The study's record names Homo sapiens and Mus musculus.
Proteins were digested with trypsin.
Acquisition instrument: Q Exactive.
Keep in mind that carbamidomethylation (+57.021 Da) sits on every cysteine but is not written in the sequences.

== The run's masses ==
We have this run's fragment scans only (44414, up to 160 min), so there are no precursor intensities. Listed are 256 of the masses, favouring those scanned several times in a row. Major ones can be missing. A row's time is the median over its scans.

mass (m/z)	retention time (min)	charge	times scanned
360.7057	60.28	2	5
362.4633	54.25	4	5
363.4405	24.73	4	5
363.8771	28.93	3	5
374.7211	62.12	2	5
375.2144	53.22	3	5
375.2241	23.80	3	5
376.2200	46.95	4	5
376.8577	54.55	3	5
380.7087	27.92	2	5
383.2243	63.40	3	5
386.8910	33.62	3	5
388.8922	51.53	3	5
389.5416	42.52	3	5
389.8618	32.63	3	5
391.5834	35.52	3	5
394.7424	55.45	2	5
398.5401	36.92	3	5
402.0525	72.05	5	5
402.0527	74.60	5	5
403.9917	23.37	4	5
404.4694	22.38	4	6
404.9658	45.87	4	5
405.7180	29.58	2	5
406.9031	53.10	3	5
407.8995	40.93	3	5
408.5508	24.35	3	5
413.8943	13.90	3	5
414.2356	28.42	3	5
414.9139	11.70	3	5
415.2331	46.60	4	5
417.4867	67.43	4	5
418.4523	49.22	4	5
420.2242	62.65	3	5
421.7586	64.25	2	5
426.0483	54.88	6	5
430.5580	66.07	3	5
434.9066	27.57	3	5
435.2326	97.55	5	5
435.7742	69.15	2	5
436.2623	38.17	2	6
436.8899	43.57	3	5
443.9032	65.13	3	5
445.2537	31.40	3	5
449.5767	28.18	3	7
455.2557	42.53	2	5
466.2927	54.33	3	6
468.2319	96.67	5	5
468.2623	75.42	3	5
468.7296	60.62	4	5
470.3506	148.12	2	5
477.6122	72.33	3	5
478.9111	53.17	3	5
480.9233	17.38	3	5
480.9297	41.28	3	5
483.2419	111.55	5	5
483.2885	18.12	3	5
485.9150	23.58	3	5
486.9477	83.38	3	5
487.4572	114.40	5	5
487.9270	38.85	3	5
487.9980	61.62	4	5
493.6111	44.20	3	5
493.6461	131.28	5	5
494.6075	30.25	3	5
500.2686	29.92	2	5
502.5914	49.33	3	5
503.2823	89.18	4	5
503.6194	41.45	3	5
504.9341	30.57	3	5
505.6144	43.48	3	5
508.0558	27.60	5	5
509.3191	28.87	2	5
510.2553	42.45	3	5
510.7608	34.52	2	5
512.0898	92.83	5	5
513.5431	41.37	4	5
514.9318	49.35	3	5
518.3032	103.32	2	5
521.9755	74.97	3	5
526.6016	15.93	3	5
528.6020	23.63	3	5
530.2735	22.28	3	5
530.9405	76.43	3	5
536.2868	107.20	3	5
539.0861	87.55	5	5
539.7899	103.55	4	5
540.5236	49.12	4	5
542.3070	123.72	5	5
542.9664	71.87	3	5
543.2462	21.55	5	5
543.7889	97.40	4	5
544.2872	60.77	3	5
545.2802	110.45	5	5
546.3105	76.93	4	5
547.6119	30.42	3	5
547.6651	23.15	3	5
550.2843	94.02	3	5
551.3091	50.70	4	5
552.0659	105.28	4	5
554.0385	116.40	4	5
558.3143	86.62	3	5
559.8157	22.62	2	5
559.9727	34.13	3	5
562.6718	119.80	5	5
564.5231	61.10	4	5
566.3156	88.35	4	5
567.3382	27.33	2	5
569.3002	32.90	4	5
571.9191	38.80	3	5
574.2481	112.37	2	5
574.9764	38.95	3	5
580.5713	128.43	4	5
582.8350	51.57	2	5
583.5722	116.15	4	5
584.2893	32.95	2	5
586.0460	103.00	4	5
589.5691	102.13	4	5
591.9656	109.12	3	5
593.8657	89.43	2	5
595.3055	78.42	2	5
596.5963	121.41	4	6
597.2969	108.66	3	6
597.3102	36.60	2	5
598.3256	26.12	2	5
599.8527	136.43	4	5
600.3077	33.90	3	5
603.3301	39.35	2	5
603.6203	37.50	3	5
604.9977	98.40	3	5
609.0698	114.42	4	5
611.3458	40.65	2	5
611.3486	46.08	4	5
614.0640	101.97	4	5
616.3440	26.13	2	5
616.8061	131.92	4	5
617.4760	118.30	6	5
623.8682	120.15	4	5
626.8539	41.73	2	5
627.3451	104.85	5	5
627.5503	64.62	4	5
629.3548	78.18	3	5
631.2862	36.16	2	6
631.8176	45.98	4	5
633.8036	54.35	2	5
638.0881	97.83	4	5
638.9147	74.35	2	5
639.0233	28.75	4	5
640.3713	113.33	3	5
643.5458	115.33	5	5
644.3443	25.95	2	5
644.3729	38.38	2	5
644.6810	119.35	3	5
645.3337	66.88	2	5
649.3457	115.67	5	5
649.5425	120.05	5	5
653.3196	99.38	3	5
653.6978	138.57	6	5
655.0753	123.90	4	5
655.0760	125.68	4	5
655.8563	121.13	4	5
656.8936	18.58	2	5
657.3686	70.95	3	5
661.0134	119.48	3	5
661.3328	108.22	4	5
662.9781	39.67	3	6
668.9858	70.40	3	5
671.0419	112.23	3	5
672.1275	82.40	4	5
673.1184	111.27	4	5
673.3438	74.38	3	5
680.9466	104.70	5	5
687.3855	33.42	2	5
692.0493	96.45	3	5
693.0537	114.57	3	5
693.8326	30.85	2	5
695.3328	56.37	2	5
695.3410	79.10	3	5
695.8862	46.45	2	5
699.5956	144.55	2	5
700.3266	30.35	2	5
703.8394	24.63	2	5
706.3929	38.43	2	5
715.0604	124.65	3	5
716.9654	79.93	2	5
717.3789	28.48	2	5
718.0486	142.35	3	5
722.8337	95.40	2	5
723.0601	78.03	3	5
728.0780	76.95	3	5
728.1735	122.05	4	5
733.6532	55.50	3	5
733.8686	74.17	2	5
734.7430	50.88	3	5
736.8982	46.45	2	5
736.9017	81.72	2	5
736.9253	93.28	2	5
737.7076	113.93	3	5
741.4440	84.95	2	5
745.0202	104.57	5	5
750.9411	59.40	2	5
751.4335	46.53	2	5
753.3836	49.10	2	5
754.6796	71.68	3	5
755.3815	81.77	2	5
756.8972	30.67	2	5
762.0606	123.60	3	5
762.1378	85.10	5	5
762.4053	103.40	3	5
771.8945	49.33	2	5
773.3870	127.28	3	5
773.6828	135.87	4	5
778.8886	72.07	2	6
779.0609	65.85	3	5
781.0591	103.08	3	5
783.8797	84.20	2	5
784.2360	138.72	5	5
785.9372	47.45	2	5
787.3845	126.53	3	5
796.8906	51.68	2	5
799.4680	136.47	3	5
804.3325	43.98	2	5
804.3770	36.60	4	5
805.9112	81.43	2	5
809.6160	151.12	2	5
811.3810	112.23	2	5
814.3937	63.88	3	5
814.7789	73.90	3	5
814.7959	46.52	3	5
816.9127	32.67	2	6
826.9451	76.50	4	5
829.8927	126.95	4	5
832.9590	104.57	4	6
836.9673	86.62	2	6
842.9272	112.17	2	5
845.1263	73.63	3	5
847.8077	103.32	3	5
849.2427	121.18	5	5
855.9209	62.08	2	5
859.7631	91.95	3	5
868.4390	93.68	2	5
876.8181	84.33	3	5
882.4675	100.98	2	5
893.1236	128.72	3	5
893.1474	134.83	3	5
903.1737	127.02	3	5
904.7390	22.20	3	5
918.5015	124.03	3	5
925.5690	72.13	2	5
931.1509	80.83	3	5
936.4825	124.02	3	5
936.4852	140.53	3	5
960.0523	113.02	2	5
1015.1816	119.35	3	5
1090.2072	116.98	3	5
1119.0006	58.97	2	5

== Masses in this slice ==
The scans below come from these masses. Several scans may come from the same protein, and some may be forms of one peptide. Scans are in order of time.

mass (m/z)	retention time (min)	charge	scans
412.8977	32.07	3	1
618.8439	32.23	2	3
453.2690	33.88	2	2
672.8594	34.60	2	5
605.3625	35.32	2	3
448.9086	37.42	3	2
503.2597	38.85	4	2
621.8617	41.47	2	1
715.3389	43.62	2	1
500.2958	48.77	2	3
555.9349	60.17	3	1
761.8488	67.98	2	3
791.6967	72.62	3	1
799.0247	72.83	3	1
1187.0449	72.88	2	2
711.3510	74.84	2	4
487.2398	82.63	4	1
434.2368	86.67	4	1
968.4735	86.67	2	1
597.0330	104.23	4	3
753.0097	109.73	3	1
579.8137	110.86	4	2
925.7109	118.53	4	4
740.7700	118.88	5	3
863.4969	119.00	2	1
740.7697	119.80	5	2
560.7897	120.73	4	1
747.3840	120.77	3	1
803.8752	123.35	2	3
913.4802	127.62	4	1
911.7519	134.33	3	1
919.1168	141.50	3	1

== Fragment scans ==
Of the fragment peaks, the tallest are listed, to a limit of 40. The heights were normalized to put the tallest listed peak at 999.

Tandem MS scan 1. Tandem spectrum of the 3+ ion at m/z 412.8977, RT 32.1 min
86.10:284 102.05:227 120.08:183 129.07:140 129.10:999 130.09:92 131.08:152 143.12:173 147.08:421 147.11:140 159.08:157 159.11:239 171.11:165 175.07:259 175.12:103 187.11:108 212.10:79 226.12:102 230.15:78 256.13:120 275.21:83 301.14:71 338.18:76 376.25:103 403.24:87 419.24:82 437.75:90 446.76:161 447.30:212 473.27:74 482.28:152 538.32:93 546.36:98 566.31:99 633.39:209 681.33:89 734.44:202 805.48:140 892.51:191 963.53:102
First choice: SSVASATSVATKK, probability 0.99
Identified fragments:
mz,ion
147.11,y1
275.21,y2
376.25,y3
447.30,y4
546.36,y5
633.39,y6
734.44,y7
805.48,y8
403.24,y8²⁺
892.51,y9
446.76,y9²⁺
963.53,y10
482.28,y10²⁺
175.07,b2
129.10,y1-H2O
130.09,y1-NH3
437.75,y9-H2O²⁺
473.27,y10-H2O²⁺
256.13,b3-H2O
147.08,a2
131.08,internal AS-CO
143.12,internal VA-CO
159.08,internal AS
159.11,internal SV-CO
171.11,internal VA
187.11,internal SV
230.15,internal TK

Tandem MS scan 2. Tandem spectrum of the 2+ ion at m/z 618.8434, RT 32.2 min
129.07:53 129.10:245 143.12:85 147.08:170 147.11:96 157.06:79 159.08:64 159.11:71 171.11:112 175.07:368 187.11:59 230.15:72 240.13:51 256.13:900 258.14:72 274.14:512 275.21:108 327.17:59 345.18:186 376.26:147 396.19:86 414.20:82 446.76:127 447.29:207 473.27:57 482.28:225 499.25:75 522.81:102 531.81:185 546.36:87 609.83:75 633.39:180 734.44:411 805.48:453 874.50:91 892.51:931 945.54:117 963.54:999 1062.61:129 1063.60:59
The same neutral mass as scan 1, in a different charge state and at about the same time. Recurring here: scan 1's y5, y6, y7, y8, y9, y9²⁺, y10 and y10²⁺.
First choice: SSVASATSVATKK, probability 0.99
Identified fragments:
mz,ion
147.11,y1
275.21,y2
376.26,y3
447.29,y4
546.36,y5
633.39,y6
734.44,y7
805.48,y8
892.51,y9
446.76,y9²⁺
963.54,y10
482.28,y10²⁺
1062.61,y11
531.81,y11²⁺
175.07,b2
274.14,b3
345.18,b4
129.10,y1-H2O
874.50,y9-H2O
945.54,y10-H2O
473.27,y10-H2O²⁺
522.81,y11-H2O²⁺
157.06,b2-H2O
256.13,b3-H2O
327.17,b4-H2O
414.20,b5-H2O
147.08,a2
609.83,p-H2O²⁺
143.12,internal VA-CO
159.08,internal AS
159.11,internal SV-CO
171.11,internal VA
187.11,internal SV
230.15,internal TK
240.13,internal SVA-H2O
258.14,internal SVA

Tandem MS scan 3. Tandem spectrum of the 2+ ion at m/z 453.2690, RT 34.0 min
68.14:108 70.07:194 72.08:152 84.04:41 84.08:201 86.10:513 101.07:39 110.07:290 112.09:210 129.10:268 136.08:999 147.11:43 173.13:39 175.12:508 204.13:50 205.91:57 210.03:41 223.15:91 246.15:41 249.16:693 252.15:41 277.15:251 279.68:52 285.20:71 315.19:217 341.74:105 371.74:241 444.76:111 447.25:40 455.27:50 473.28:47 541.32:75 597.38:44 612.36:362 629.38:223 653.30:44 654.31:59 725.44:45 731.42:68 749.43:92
First choice: YLAQVRR, probability 0.99
Identified fragments:
mz,ion
175.12,y1
279.68,y4²⁺
629.38,y5
315.19,y5²⁺
371.74,y6²⁺
277.15,b2
731.42,b6
541.32,y4-NH3
612.36,y5-NH3
725.44,y6-NH3
249.16,a2
444.76,p-NH3²⁺
455.27,internal AQVR
72.08,imm V
84.04,imm Q-NH3
86.10,imm L/I
101.07,imm Q
112.09,imm R-NH3
136.08,imm Y

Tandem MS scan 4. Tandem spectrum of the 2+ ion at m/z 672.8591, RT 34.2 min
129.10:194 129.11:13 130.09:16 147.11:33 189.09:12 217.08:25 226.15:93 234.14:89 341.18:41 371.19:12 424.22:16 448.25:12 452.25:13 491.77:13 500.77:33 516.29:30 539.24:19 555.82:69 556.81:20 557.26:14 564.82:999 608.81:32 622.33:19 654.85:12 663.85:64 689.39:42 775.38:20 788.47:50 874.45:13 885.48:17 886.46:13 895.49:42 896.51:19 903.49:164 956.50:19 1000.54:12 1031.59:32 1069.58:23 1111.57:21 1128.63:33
First choice: TDPKDVARVESK, probability 0.99
Identified fragments:
mz,ion
147.11,y1
234.14,y2
689.39,y6
788.47,y7
903.49,y8
452.25,y8²⁺
1031.59,y9
516.29,y9²⁺
1128.63,y10
564.82,y10²⁺
622.33,y11²⁺
217.08,b2
557.26,b5
491.77,b9²⁺
1111.57,b10
129.10,y1-H2O
130.09,y1-NH3
885.48,y8-H2O
886.46,y8-NH3
555.82,y10-H2O²⁺
424.22,b4-H2O
539.24,b5-H2O
189.09,a2
663.85,p-H2O²⁺
226.15,internal PK
341.18,internal DPK
129.11,imm R

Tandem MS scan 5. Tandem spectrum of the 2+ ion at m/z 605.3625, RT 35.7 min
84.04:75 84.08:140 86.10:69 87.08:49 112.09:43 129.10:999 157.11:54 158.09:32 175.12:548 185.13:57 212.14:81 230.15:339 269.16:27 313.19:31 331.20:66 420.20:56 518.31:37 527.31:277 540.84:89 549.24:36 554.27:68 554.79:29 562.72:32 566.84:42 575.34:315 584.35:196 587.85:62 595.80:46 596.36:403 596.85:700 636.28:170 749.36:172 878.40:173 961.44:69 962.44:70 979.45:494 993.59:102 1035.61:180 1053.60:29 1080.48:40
First choice: not identified
A peptide near this m/z would explain some peaks: TKTEISEMNR, 2+, precursor 604.80. Ions: y1 175.12, b2 230.15, b3 331.20, y3 420.20, y5 636.28, y6 749.36, y7 878.40, y8 979.45

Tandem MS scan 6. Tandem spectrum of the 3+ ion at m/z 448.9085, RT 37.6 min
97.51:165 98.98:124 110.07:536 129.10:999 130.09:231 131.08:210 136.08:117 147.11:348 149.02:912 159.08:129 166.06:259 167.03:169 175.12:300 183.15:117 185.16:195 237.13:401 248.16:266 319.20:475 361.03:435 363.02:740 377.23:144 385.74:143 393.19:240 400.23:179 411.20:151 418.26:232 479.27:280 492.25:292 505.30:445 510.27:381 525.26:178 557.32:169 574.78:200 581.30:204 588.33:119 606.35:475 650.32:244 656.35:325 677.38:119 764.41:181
First choice: VHSSVASATSVATK, probability 0.99
Identified fragments:
mz,ion
147.11,y1
248.16,y2
319.20,y3
418.26,y4
505.30,y5
606.35,y6
677.38,y7
764.41,y8
237.13,b2
411.20,b4
510.27,b5
581.30,b6
129.10,y1-H2O
130.09,y1-NH3
588.33,y6-H2O
393.19,b4-H2O
492.25,b5-H2O
650.32,b7-H2O
131.08,internal AS-CO
159.08,internal AS
110.07,imm H

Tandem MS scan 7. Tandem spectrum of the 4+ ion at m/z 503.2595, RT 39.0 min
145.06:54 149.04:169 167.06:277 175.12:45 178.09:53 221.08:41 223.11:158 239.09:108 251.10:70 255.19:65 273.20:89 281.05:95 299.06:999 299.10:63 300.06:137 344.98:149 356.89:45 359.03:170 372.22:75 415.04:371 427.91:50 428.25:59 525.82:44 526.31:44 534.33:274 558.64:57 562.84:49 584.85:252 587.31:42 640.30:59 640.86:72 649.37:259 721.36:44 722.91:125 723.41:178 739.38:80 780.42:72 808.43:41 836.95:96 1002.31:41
First choice: YSSGGNFETPSKRAPAKGR, probability 0.90
Identified fragments:
mz,ion
175.12,y1
534.33,y10²⁺
584.85,y11²⁺
649.37,y12²⁺
722.91,y13²⁺
808.43,y15²⁺
836.95,y16²⁺
587.31,y17³⁺
251.10,b2
525.82,y10-NH3²⁺
640.86,y12-NH3²⁺
223.11,a2
723.41,y13²⁺+i

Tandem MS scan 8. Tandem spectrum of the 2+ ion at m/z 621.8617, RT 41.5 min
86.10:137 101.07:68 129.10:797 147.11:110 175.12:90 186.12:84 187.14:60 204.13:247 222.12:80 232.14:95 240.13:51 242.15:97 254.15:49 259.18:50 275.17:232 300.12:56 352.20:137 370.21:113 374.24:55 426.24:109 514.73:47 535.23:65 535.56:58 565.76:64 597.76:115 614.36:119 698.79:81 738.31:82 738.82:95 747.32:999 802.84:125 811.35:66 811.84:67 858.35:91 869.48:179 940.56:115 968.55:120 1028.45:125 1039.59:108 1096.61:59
First choice: SRTVVAPSAVAGK, probability 0.90
Identified fragments:
mz,ion
147.11,y1
204.13,y2
275.17,y3
374.24,y4
614.36,b6
869.48,b9
968.55,b10
1039.59,b11
1096.61,b12
129.10,y1-H2O
186.12,y2-H2O
426.24,b4-H2O
940.56,a10
242.15,internal AVA

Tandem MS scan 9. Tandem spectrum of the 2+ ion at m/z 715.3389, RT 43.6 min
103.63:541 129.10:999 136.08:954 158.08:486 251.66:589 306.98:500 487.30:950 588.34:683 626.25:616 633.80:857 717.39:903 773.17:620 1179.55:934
First choice: YSSGGNFETPSKR, probability 0.90
Identified fragments:
mz,ion
487.30,y4
588.34,y5
717.39,y6
633.80,y12²⁺
136.08,imm Y

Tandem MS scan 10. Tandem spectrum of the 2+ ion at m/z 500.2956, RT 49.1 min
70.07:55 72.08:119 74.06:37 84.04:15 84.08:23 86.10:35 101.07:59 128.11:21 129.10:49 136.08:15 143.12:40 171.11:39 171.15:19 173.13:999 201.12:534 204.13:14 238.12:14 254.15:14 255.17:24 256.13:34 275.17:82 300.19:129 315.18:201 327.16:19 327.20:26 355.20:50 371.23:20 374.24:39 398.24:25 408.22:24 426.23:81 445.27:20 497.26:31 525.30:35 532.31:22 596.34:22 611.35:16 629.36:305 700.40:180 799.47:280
Against scan 8, this peptide measures about 243.13 Da lighter. Shared peaks include that scan's y2, y3 and y4. Shifted by that mass: scan 8's b6 to 371.23 (b4 here).
First choice: TVVAPSAVAGK, probability 0.99
Identified fragments:
mz,ion
204.13,y2
275.17,y3
374.24,y4
445.27,y5
532.31,y6
629.36,y7
315.18,y7²⁺
700.40,y8
799.47,y9
201.12,b2
300.19,b3
371.23,b4
129.10,y1-H2O
611.35,y7-H2O
74.06,a1
173.13,a2
143.12,internal VA-CO
171.11,internal VA
238.12,internal APS-H2O
256.13,internal APS
327.16,internal APSA
355.20,internal VAPS
426.23,internal PSAVA
70.07,imm P
72.08,imm V
84.08,imm K-NH3

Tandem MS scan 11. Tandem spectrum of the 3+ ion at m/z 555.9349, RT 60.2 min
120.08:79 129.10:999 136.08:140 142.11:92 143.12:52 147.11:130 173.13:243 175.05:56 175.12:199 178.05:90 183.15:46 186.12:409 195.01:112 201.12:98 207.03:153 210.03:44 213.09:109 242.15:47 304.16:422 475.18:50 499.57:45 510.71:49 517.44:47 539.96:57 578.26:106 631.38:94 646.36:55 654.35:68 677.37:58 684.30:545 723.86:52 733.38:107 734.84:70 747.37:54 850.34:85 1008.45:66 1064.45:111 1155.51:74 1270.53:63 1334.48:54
First choice: LGKPDFDCSKVDER, probability 0.99
Identified fragments:
mz,ion
175.12,y1
304.16,y2
646.36,y5
733.38,y6
1008.45,y8
1155.51,y9
578.26,y9²⁺
1270.53,y10
684.30,y11²⁺
143.12,a2
120.08,imm F

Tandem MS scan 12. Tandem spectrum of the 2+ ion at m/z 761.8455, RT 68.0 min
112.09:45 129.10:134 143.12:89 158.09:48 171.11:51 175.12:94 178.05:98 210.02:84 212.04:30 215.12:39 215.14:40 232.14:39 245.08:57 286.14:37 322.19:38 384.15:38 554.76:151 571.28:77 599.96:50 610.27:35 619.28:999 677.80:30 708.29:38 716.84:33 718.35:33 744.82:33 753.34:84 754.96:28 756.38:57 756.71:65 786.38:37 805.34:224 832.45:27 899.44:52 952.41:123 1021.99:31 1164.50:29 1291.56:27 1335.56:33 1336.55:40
First choice: AVDERFPGCMQGR, probability 0.99
Identified fragments:
mz,ion
175.12,y1
232.14,y2
708.29,y6
805.34,y7
952.41,y8
554.76,y9²⁺
619.28,y10²⁺
171.11,b2
286.14,b3
571.28,b5
718.35,b6
1291.56,b11
158.09,y1-NH3
215.12,y2-NH3
610.27,y10-H2O²⁺
1335.56,y11-NH3
143.12,a2
245.08,internal DE
112.09,imm R-NH3

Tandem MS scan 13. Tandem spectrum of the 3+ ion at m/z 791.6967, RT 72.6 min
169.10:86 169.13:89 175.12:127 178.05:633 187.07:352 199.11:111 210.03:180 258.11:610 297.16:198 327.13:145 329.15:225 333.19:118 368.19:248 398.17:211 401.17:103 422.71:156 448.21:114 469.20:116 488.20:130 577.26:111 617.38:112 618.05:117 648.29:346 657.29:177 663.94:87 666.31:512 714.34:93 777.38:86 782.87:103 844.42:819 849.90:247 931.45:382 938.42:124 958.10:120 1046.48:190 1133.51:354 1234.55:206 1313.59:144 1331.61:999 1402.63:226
First choice: DAAASASTPAQAPTSDSPVAEDASR, probability 0.99
Identified fragments:
mz,ion
175.12,y1
333.19,y3
448.21,y4
577.26,y5
648.29,y6
844.42,y8
422.71,y8²⁺
931.45,y9
1046.48,y10
1133.51,y11
1234.55,y12
1331.61,y13
666.31,y13²⁺
1402.63,y14
849.90,y17²⁺
187.07,b2
258.11,b3
329.15,b4
1313.59,y13-H2O
398.17,b5-H2O
469.20,b6-H2O
169.10,internal PA
199.11,internal TP
297.16,internal PAQ
368.19,internal PAQA
401.17,internal PTSD
488.20,internal PTSDS

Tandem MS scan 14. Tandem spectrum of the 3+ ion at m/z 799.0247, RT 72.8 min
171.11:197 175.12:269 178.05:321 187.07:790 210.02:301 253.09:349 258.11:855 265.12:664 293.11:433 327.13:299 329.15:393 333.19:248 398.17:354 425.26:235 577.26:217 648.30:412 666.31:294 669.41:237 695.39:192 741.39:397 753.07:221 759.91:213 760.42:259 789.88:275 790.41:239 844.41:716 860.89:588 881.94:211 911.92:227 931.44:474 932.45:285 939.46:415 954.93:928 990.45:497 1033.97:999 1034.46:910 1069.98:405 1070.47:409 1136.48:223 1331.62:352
First choice: not identified

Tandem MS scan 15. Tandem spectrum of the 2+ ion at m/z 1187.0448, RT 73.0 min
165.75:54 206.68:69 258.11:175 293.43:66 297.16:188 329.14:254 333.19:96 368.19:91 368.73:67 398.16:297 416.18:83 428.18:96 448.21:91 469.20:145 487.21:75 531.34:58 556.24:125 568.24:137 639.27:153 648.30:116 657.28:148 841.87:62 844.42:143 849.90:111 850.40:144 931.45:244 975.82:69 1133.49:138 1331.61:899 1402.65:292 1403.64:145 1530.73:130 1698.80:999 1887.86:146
The same neutral mass as scan 13, at another charge and at about the same time. Recurring here: scan 13's y4, y6, y8, y9, y11, y13, y14 and y17²⁺.
First choice: DAAASASTPAQAPTSDSPVAEDASR, probability 0.99
Identified fragments:
mz,ion
333.19,y3
448.21,y4
648.30,y6
844.42,y8
931.45,y9
1133.49,y11
1331.61,y13
1402.65,y14
1530.73,y15
1698.80,y17
849.90,y17²⁺
258.11,b3
329.14,b4
416.18,b5
487.21,b6
398.16,b5-H2O
469.20,b6-H2O
556.24,b7-H2O
657.28,b8-H2O
297.16,internal PAQ
368.19,internal PAQA
850.40,y17²⁺+i

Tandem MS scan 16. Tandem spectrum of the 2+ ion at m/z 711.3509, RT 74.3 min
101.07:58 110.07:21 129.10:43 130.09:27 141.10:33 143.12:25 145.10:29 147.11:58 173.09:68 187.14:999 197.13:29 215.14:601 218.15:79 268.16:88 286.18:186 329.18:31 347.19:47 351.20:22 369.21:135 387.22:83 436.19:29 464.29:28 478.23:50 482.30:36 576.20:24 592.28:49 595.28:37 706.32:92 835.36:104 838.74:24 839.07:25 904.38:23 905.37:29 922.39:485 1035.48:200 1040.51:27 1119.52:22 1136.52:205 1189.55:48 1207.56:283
First choice: TLATLSENNMEAK, probability 0.99
Identified fragments:
mz,ion
147.11,y1
218.15,y2
347.19,y3
478.23,y4
592.28,y5
706.32,y6
835.36,y7
922.39,y8
1035.48,y9
1136.52,y10
1207.56,y11
215.14,b2
286.18,b3
387.22,b4
129.10,y1-H2O
130.09,y1-NH3
329.18,y3-H2O
904.38,y8-H2O
905.37,y8-NH3
1189.55,y11-H2O
595.28,y11-H2O²⁺
197.13,b2-H2O
268.16,b3-H2O
369.21,b4-H2O
482.30,b5-H2O
187.14,a2
145.10,internal AT-CO
173.09,internal AT

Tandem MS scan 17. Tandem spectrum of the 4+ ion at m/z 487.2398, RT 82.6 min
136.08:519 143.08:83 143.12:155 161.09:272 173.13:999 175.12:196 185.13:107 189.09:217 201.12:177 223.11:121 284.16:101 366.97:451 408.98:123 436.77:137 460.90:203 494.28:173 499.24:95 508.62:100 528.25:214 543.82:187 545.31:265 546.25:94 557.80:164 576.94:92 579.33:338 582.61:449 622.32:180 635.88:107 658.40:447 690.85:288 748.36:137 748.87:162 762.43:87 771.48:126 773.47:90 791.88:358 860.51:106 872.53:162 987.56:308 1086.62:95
First choice: SLYSDHELRALDENQR, probability 0.90
Identified fragments:
mz,ion
175.12,y1
557.80,y9²⁺
622.32,y10²⁺
690.85,y11²⁺
460.90,y11³⁺
748.36,y12²⁺
499.24,y12³⁺
791.88,y13²⁺
528.25,y13³⁺
582.61,y14³⁺
201.12,b2
173.13,a2
185.13,internal AL
136.08,imm Y
748.87,y12²⁺+i

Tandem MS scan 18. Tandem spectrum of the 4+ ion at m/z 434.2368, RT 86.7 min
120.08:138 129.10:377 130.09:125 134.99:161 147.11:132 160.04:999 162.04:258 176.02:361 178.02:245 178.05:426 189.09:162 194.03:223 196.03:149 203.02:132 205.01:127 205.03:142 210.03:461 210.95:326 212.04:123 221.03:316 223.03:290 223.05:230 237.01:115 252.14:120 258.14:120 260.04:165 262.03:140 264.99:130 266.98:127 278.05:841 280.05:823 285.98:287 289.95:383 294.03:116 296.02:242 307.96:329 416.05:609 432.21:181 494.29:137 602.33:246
First choice: SKDTVSEDTIRLIEK, probability 0.90
Identified fragments:
mz,ion
147.11,y1
494.29,y8²⁺
602.33,y10²⁺
432.21,b4
129.10,y1-H2O
130.09,y1-NH3
258.14,y2-H2O

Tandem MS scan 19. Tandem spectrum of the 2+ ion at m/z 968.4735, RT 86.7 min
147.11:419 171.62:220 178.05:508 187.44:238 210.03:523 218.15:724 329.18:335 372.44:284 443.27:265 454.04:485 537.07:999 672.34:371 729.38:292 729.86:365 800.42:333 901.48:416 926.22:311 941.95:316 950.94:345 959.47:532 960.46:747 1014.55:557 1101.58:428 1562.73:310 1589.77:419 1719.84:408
Compared with scan 16, this peptide measures about 514.25 Da heavier. Shared peaks include scan 16's y1 and y2. Moved by the same mass: that scan's b2 to 729.38 (b7 here), b3 to 800.42 (b8 here), b4 to 901.48 (b9 here).
First choice: GTAERTLATLSENNMEAK, probability 0.99
Identified fragments:
mz,ion
147.11,y1
218.15,y2
729.38,b7
800.42,b8
901.48,b9
1014.55,b10
1101.58,b11
729.86,b14²⁺
1589.77,b15
329.18,y3-H2O
959.47,p-H2O²⁺

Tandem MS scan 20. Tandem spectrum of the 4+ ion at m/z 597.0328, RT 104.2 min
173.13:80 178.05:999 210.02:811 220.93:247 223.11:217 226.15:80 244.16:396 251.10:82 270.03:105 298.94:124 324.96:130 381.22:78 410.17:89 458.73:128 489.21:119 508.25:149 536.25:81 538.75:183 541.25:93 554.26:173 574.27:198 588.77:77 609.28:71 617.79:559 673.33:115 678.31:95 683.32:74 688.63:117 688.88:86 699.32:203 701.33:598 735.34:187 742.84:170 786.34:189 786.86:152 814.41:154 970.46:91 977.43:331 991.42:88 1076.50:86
First choice: KYFDFLSSYSAVNQGHCHPK, probability 0.99
Identified fragments:
mz,ion
244.16,y2
381.22,y3
541.25,y4
678.31,y5
735.34,y6
977.43,y8
1076.50,y9
538.75,y9²⁺
574.27,y10²⁺
617.79,y11²⁺
699.32,y12²⁺
742.84,y13²⁺
554.26,b4
701.33,b5
814.41,b6
226.15,y2-H2O
609.28,y11-NH3²⁺
536.25,b4-H2O
683.32,b5-H2O
970.46,b8-H2O
673.33,a5
223.11,internal SY-CO
251.10,internal SY
410.17,internal FDF

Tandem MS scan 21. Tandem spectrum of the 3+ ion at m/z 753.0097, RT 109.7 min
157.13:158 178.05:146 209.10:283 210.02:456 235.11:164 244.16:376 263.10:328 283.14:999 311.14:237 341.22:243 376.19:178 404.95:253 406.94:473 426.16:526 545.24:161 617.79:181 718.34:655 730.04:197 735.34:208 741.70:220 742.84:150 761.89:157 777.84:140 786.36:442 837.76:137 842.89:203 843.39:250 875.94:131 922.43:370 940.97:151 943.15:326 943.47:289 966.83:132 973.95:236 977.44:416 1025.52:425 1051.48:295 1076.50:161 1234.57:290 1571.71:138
Against scan 20, this peptide measures about 128.09 Da lighter. The peaks in common include that scan's y2, y6, y8, y9, y11²⁺ and y13²⁺. Shifted by that mass: scan 20's b4 to 426.16 (b3 here).
First choice: YFDFLSSYSAVNQGHCHPK, probability 0.99
Identified fragments:
mz,ion
244.16,y2
735.34,y6
977.44,y8
1076.50,y9
1234.57,y11
617.79,y11²⁺
742.84,y13²⁺
1571.71,y14
786.36,y14²⁺
842.89,y15²⁺
973.95,y17²⁺
311.14,b2
426.16,b3
777.84,y14-NH3²⁺
283.14,a2
235.11,internal FD-CO
263.10,internal FD
376.19,internal DFL
843.39,y15²⁺+i

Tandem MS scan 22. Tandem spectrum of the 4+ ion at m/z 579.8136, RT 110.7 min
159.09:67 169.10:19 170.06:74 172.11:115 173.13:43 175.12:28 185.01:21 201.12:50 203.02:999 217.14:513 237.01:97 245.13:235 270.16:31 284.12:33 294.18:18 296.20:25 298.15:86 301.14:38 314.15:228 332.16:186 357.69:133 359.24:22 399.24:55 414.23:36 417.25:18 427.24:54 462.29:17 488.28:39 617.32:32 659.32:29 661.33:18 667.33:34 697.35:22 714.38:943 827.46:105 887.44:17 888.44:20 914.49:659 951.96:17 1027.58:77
First choice: DTLDNDIM[Oxidation]LIKLSSPAVINAR via the M+1 peak, probability 0.40
Identified fragments:
mz,ion
175.12,y1
827.46,y8
414.23,y8²⁺
914.49,y9
1027.58,y10

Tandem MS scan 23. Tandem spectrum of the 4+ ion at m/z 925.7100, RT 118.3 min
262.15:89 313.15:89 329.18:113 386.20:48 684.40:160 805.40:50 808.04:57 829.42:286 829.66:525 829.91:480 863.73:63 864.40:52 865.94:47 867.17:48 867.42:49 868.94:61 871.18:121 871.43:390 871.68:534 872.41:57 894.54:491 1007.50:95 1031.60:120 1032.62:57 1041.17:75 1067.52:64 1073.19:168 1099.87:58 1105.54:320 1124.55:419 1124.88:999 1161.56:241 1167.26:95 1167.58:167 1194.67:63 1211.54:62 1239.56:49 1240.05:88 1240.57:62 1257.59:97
First choice: TVQGPPTSDDIFEREYKYGAHNYHPLPVALER, probability 0.90
Identified fragments:
mz,ion
684.40,y6
894.54,y8
1031.60,y9
868.94,y15²⁺
1073.19,y27³⁺
1105.54,y28³⁺
1124.55,y29³⁺
329.18,b3
386.20,b4
1240.57,b12-H2O
1124.88,y29³⁺+i

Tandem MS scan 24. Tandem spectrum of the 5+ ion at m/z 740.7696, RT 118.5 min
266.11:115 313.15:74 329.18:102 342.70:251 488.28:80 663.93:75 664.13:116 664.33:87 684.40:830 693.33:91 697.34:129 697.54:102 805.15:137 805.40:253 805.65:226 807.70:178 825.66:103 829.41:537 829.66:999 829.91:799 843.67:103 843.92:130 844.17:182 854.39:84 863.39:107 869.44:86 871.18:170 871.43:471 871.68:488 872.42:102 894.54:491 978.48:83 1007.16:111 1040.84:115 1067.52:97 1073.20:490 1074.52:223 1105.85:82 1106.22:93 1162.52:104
Same neutral mass as scan 23, at another charge and at about the same time. Shared peaks include scan 23's b3, y6, y8 and y27³⁺.
First choice: TVQGPPTSDDIFEREYKYGAHNYHPLPVALER, probability 0.60
Identified fragments:
mz,ion
488.28,y4
684.40,y6
342.70,y6²⁺
894.54,y8
1007.16,y25³⁺
1040.84,y26³⁺
1073.20,y27³⁺
329.18,b3
664.33,b7-NH3

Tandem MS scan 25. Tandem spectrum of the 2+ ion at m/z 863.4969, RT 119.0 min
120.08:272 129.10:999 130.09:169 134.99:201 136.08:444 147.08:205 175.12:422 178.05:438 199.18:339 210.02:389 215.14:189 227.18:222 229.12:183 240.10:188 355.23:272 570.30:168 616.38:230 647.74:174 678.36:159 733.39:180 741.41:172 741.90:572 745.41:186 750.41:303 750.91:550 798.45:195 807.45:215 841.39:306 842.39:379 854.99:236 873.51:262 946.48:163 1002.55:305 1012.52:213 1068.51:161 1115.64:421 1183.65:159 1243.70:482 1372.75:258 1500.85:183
First choice: LIQQQLEKELNTLR, probability 0.99
Identified fragments:
mz,ion
175.12,y1
616.38,y5
745.41,y6
873.51,y7
1002.55,y8
1115.64,y9
1243.70,y10
750.41,y12²⁺
227.18,b2
355.23,b3
741.41,y12-H2O²⁺
741.90,y12-NH3²⁺
798.45,y13-NH3²⁺
199.18,a2
854.99,p-NH3²⁺
750.91,y12²⁺+i

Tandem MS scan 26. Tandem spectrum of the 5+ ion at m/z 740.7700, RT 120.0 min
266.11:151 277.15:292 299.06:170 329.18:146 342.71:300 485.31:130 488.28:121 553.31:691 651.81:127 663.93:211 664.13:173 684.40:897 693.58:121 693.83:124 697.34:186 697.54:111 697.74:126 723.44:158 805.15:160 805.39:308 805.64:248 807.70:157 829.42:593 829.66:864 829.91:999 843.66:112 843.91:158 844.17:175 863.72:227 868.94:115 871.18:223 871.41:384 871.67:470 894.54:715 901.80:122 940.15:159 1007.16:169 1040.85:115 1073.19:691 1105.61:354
Same neutral mass as scan 23, at another charge, but 2 min later. Recurring here: scan 23's b3, y6, y8, y15²⁺ and y27³⁺.
First choice: TVQGPPTSDDIFEREYKYGAHNYHPLPVALER, probability 0.90
Identified fragments:
mz,ion
488.28,y4
684.40,y6
342.71,y6²⁺
894.54,y8
868.94,y15²⁺
1007.16,y25³⁺
1040.85,y26³⁺
1073.19,y27³⁺
329.18,b3

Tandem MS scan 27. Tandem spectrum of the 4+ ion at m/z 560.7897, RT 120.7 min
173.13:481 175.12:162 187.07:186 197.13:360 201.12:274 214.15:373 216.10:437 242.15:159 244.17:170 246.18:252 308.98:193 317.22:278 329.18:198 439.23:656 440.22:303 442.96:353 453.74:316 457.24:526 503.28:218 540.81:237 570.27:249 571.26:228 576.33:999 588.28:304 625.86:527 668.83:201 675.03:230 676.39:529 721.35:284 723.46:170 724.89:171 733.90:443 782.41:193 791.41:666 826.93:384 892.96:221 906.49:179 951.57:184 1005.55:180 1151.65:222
First choice: QISQMADDTVAELDRHLAVK, probability 0.99
Identified fragments:
mz,ion
246.18,y2
317.22,y3
723.46,y6
951.57,y8
540.81,y9²⁺
1151.65,y10
576.33,y10²⁺
625.86,y11²⁺
676.39,y12²⁺
733.90,y13²⁺
791.41,y14²⁺
826.93,y15²⁺
242.15,b2
329.18,b3
457.24,b4
588.28,b5
724.89,y13-H2O²⁺
782.41,y14-H2O²⁺
439.23,b4-H2O
440.22,b4-NH3
570.27,b5-H2O
214.15,a2
173.13,internal IS-CO
187.07,internal AD
201.12,internal IS
216.10,internal SQ

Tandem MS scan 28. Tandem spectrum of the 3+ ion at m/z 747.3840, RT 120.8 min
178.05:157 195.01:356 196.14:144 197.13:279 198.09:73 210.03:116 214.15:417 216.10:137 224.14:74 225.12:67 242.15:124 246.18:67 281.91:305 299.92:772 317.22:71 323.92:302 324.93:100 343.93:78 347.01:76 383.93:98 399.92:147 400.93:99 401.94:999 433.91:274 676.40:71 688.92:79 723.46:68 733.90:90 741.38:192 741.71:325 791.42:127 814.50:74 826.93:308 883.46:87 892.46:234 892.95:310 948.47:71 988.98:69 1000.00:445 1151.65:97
Same neutral mass as scan 27, in a different charge state and at about the same time. Shared peaks include that scan's y2, y3, y6, y10, y12²⁺, y13²⁺, y14²⁺ and y15²⁺.
First choice: QISQMADDTVAELDRHLAVK, probability 0.99
Identified fragments:
mz,ion
246.18,y2
317.22,y3
723.46,y6
1151.65,y10
676.40,y12²⁺
733.90,y13²⁺
791.42,y14²⁺
826.93,y15²⁺
892.46,y16²⁺
1000.00,y18²⁺
242.15,b2
883.46,y16-H2O²⁺
224.14,b2-H2O
225.12,b2-NH3
988.98,b18-H2O²⁺
214.15,a2
741.38,p-H2O³⁺
741.71,p-NH3³⁺
892.95,y16²⁺+i

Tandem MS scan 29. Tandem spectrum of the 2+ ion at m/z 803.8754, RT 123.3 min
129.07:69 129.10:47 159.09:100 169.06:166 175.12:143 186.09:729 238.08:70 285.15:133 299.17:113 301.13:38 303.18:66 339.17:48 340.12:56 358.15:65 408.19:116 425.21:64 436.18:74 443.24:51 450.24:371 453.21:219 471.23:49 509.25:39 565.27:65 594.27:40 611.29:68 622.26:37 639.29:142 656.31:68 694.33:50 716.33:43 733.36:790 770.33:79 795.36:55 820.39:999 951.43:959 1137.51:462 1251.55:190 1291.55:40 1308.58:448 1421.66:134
First choice: GQLGNWMSPADFQR, probability 0.99
Identified fragments:
mz,ion
175.12,y1
303.18,y2
450.24,y3
565.27,y4
733.36,y6
820.39,y7
951.43,y8
1137.51,y9
1251.55,y10
1308.58,y11
1421.66,y12
186.09,b2
299.17,b3
656.31,b6
716.33,y6-NH3
1291.55,y11-NH3
169.06,b2-NH3
339.17,b4-NH3
453.21,b5-NH3
639.29,b6-NH3
770.33,b7-NH3
795.36,p-NH3²⁺
285.15,internal LGN
301.13,internal NW
358.15,internal GNW
471.23,internal LGNW
159.09,imm W

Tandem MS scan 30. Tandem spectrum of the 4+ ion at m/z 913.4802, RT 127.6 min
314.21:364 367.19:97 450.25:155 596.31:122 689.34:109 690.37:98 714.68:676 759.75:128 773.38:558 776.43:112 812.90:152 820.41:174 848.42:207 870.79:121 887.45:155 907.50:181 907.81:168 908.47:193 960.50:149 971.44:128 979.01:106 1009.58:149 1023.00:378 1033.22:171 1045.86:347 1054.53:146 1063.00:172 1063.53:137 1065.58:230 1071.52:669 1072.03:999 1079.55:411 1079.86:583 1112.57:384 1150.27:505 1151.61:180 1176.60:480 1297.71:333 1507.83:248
First choice: TVIVTPSQRDTVPLPPGGARGQLGNWMSPADFQR via the M+2 peak, probability 0.90
Identified fragments:
mz,ion
450.25,y3
367.19,y6²⁺
820.41,y7
1023.00,y19²⁺
1071.52,y20²⁺
714.68,y20³⁺
1176.60,y22²⁺
1045.86,y29³⁺
1079.55,y30³⁺
1112.57,y31³⁺
1150.27,y32³⁺
314.21,b3
1297.71,b12
1507.83,b14
1063.00,y20-NH3²⁺
908.47,p-H2O⁴⁺
1072.03,y20²⁺+i

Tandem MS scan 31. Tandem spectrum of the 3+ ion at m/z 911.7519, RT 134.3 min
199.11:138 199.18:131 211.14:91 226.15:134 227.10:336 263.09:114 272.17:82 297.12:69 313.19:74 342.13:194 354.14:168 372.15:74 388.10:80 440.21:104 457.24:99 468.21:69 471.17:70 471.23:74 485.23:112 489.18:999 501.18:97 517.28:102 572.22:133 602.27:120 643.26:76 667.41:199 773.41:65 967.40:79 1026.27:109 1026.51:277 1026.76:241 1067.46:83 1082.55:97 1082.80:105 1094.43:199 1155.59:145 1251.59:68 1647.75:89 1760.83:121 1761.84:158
First choice: EANGLPIMESNCFDPSKIQLPEDE, probability 0.90
Identified fragments:
mz,ion
263.09,y2
489.18,y4
602.27,y5
1155.59,y10
372.15,b4
485.23,b5
471.17,y4-H2O
1067.46,y18-H2O²⁺
297.12,b3-H2O
354.14,b4-H2O
468.21,b5-NH3
457.24,a5
313.19,internal PSK
342.13,internal PED
471.23,internal PIME
667.41,internal PSKIQL

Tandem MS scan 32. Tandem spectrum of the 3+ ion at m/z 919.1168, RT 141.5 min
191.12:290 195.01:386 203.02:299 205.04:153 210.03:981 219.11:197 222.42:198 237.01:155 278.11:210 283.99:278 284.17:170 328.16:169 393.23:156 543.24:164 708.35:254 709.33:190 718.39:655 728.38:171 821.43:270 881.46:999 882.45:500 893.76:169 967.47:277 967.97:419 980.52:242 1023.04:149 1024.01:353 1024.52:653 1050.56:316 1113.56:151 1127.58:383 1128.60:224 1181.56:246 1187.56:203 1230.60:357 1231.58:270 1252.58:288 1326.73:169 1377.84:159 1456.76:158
First choice: AFYNNVLGEYEEYITKLFNYHK, probability 0.90
Identified fragments:
mz,ion
284.17,y2
708.35,y5
821.43,y6
1050.56,y8
1326.73,y10
728.38,y11²⁺
967.47,y15²⁺
1024.01,y16²⁺
219.11,b2
709.33,b6
967.97,b16²⁺
1024.52,b17²⁺
191.12,a2
328.16,internal NNV

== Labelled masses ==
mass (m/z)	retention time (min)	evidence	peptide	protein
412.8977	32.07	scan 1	SSVASATSVATKK	OAT
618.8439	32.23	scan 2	SSVASATSVATKK	OAT
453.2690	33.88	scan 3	YLAQVRR	MRPL46
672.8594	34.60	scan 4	TDPKDVARVESK	PCK2
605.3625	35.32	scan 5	unassigned	-
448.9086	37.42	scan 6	VHSSVASATSVATK	OAT
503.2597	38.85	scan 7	YSSGGNFETPSKRAPAKGR	OCLN
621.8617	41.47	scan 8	SRTVVAPSAVAGK	NDUFB11
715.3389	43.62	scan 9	YSSGGNFETPSKR	OCLN
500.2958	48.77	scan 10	TVVAPSAVAGK	NDUFB11
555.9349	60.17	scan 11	LGKPDFDCSKVDER	GFER
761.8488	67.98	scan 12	AVDERFPGCMQGR	PCK2
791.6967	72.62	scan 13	DAAASASTPAQAPTSDSPVAEDASR	GFER
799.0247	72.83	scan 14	unassigned	-
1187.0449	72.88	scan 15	DAAASASTPAQAPTSDSPVAEDASR	GFER
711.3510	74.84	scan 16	TLATLSENNMEAK	MRPL46
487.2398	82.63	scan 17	SLYSDHELRALDENQR	MRPL46
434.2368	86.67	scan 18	SKDTVSEDTIRLIEK	MRRF
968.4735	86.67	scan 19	GTAERTLATLSENNMEAK	MRPL46
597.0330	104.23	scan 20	KYFDFLSSYSAVNQGHCHPK	OAT
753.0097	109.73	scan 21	YFDFLSSYSAVNQGHCHPK	OAT
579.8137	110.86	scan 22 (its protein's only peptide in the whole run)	DTLDNDIM[Oxidation]LIKLSSPAVINAR via the M+1 peak (only a guess)	PRSS3, if the peptide is right (rests on one peptide)
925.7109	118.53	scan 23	TVQGPPTSDDIFEREYKYGAHNYHPLPVALER	OAT
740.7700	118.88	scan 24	TVQGPPTSDDIFEREYKYGAHNYHPLPVALER (uncertain)	OAT, if the peptide is right
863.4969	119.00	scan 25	LIQQQLEKELNTLR	SRPRB
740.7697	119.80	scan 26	TVQGPPTSDDIFEREYKYGAHNYHPLPVALER	OAT
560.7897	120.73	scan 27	QISQMADDTVAELDRHLAVK	MRRF
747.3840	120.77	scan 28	QISQMADDTVAELDRHLAVK	MRRF
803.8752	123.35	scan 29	GQLGNWMSPADFQR	PCK2
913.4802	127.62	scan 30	TVIVTPSQRDTVPLPPGGARGQLGNWMSPADFQR via the M+2 peak	PCK2
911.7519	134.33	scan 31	EANGLPIMESNCFDPSKIQLPEDE	NDUFB11
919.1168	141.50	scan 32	AFYNNVLGEYEEYITKLFNYHK	OAT

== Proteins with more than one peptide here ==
- Scans 1, 2, 6, 20, 21, 23, 26 and 32: 6 peptides of Ornithine aminotransferase, mitochondrial (OAT, P04181). These scans cover residues 18-64, 77-96 and 114-135 of its 439 residues. Scan 24 may belong here too.
- Scans 3, 16, 17 and 19: 4 peptides of Large ribosomal subunit protein mL46 (MRPL46, Q9H2W6). These scans cover residues 82-97, 186-203 and 268-274 of its 279 residues.
- Scans 4, 12, 29 and 30: 4 peptides of Phosphoenolpyruvate carboxykinase [GTP], mitochondrial (PCK2, Q16822). These scans cover residues 97-155 of its 640 residues.
- Scans 7 and 9: 2 peptides of Occludin (OCLN, Q16625). These scans cover residues 368-386 of its 522 residues.
- Scans 8, 10 and 31: 3 peptides of NADH dehydrogenase [ubiquinone] 1 beta subcomplex subunit 11, mitochondrial (NDUFB11, Q9NX14). These scans cover residues 34-46 and 130-153 of its 153 residues.
- Scans 11, 13 and 15: 2 peptides of FAD-linked sulfhydryl oxidase ALR (GFER, P55789). These scans cover residues 43-67 and 181-194 of its 205 residues.
- Scans 18, 27 and 28: 2 peptides of Ribosome-recycling factor, mitochondrial (MRRF, Q96E11). These scans cover residues 222-256 of its 262 residues.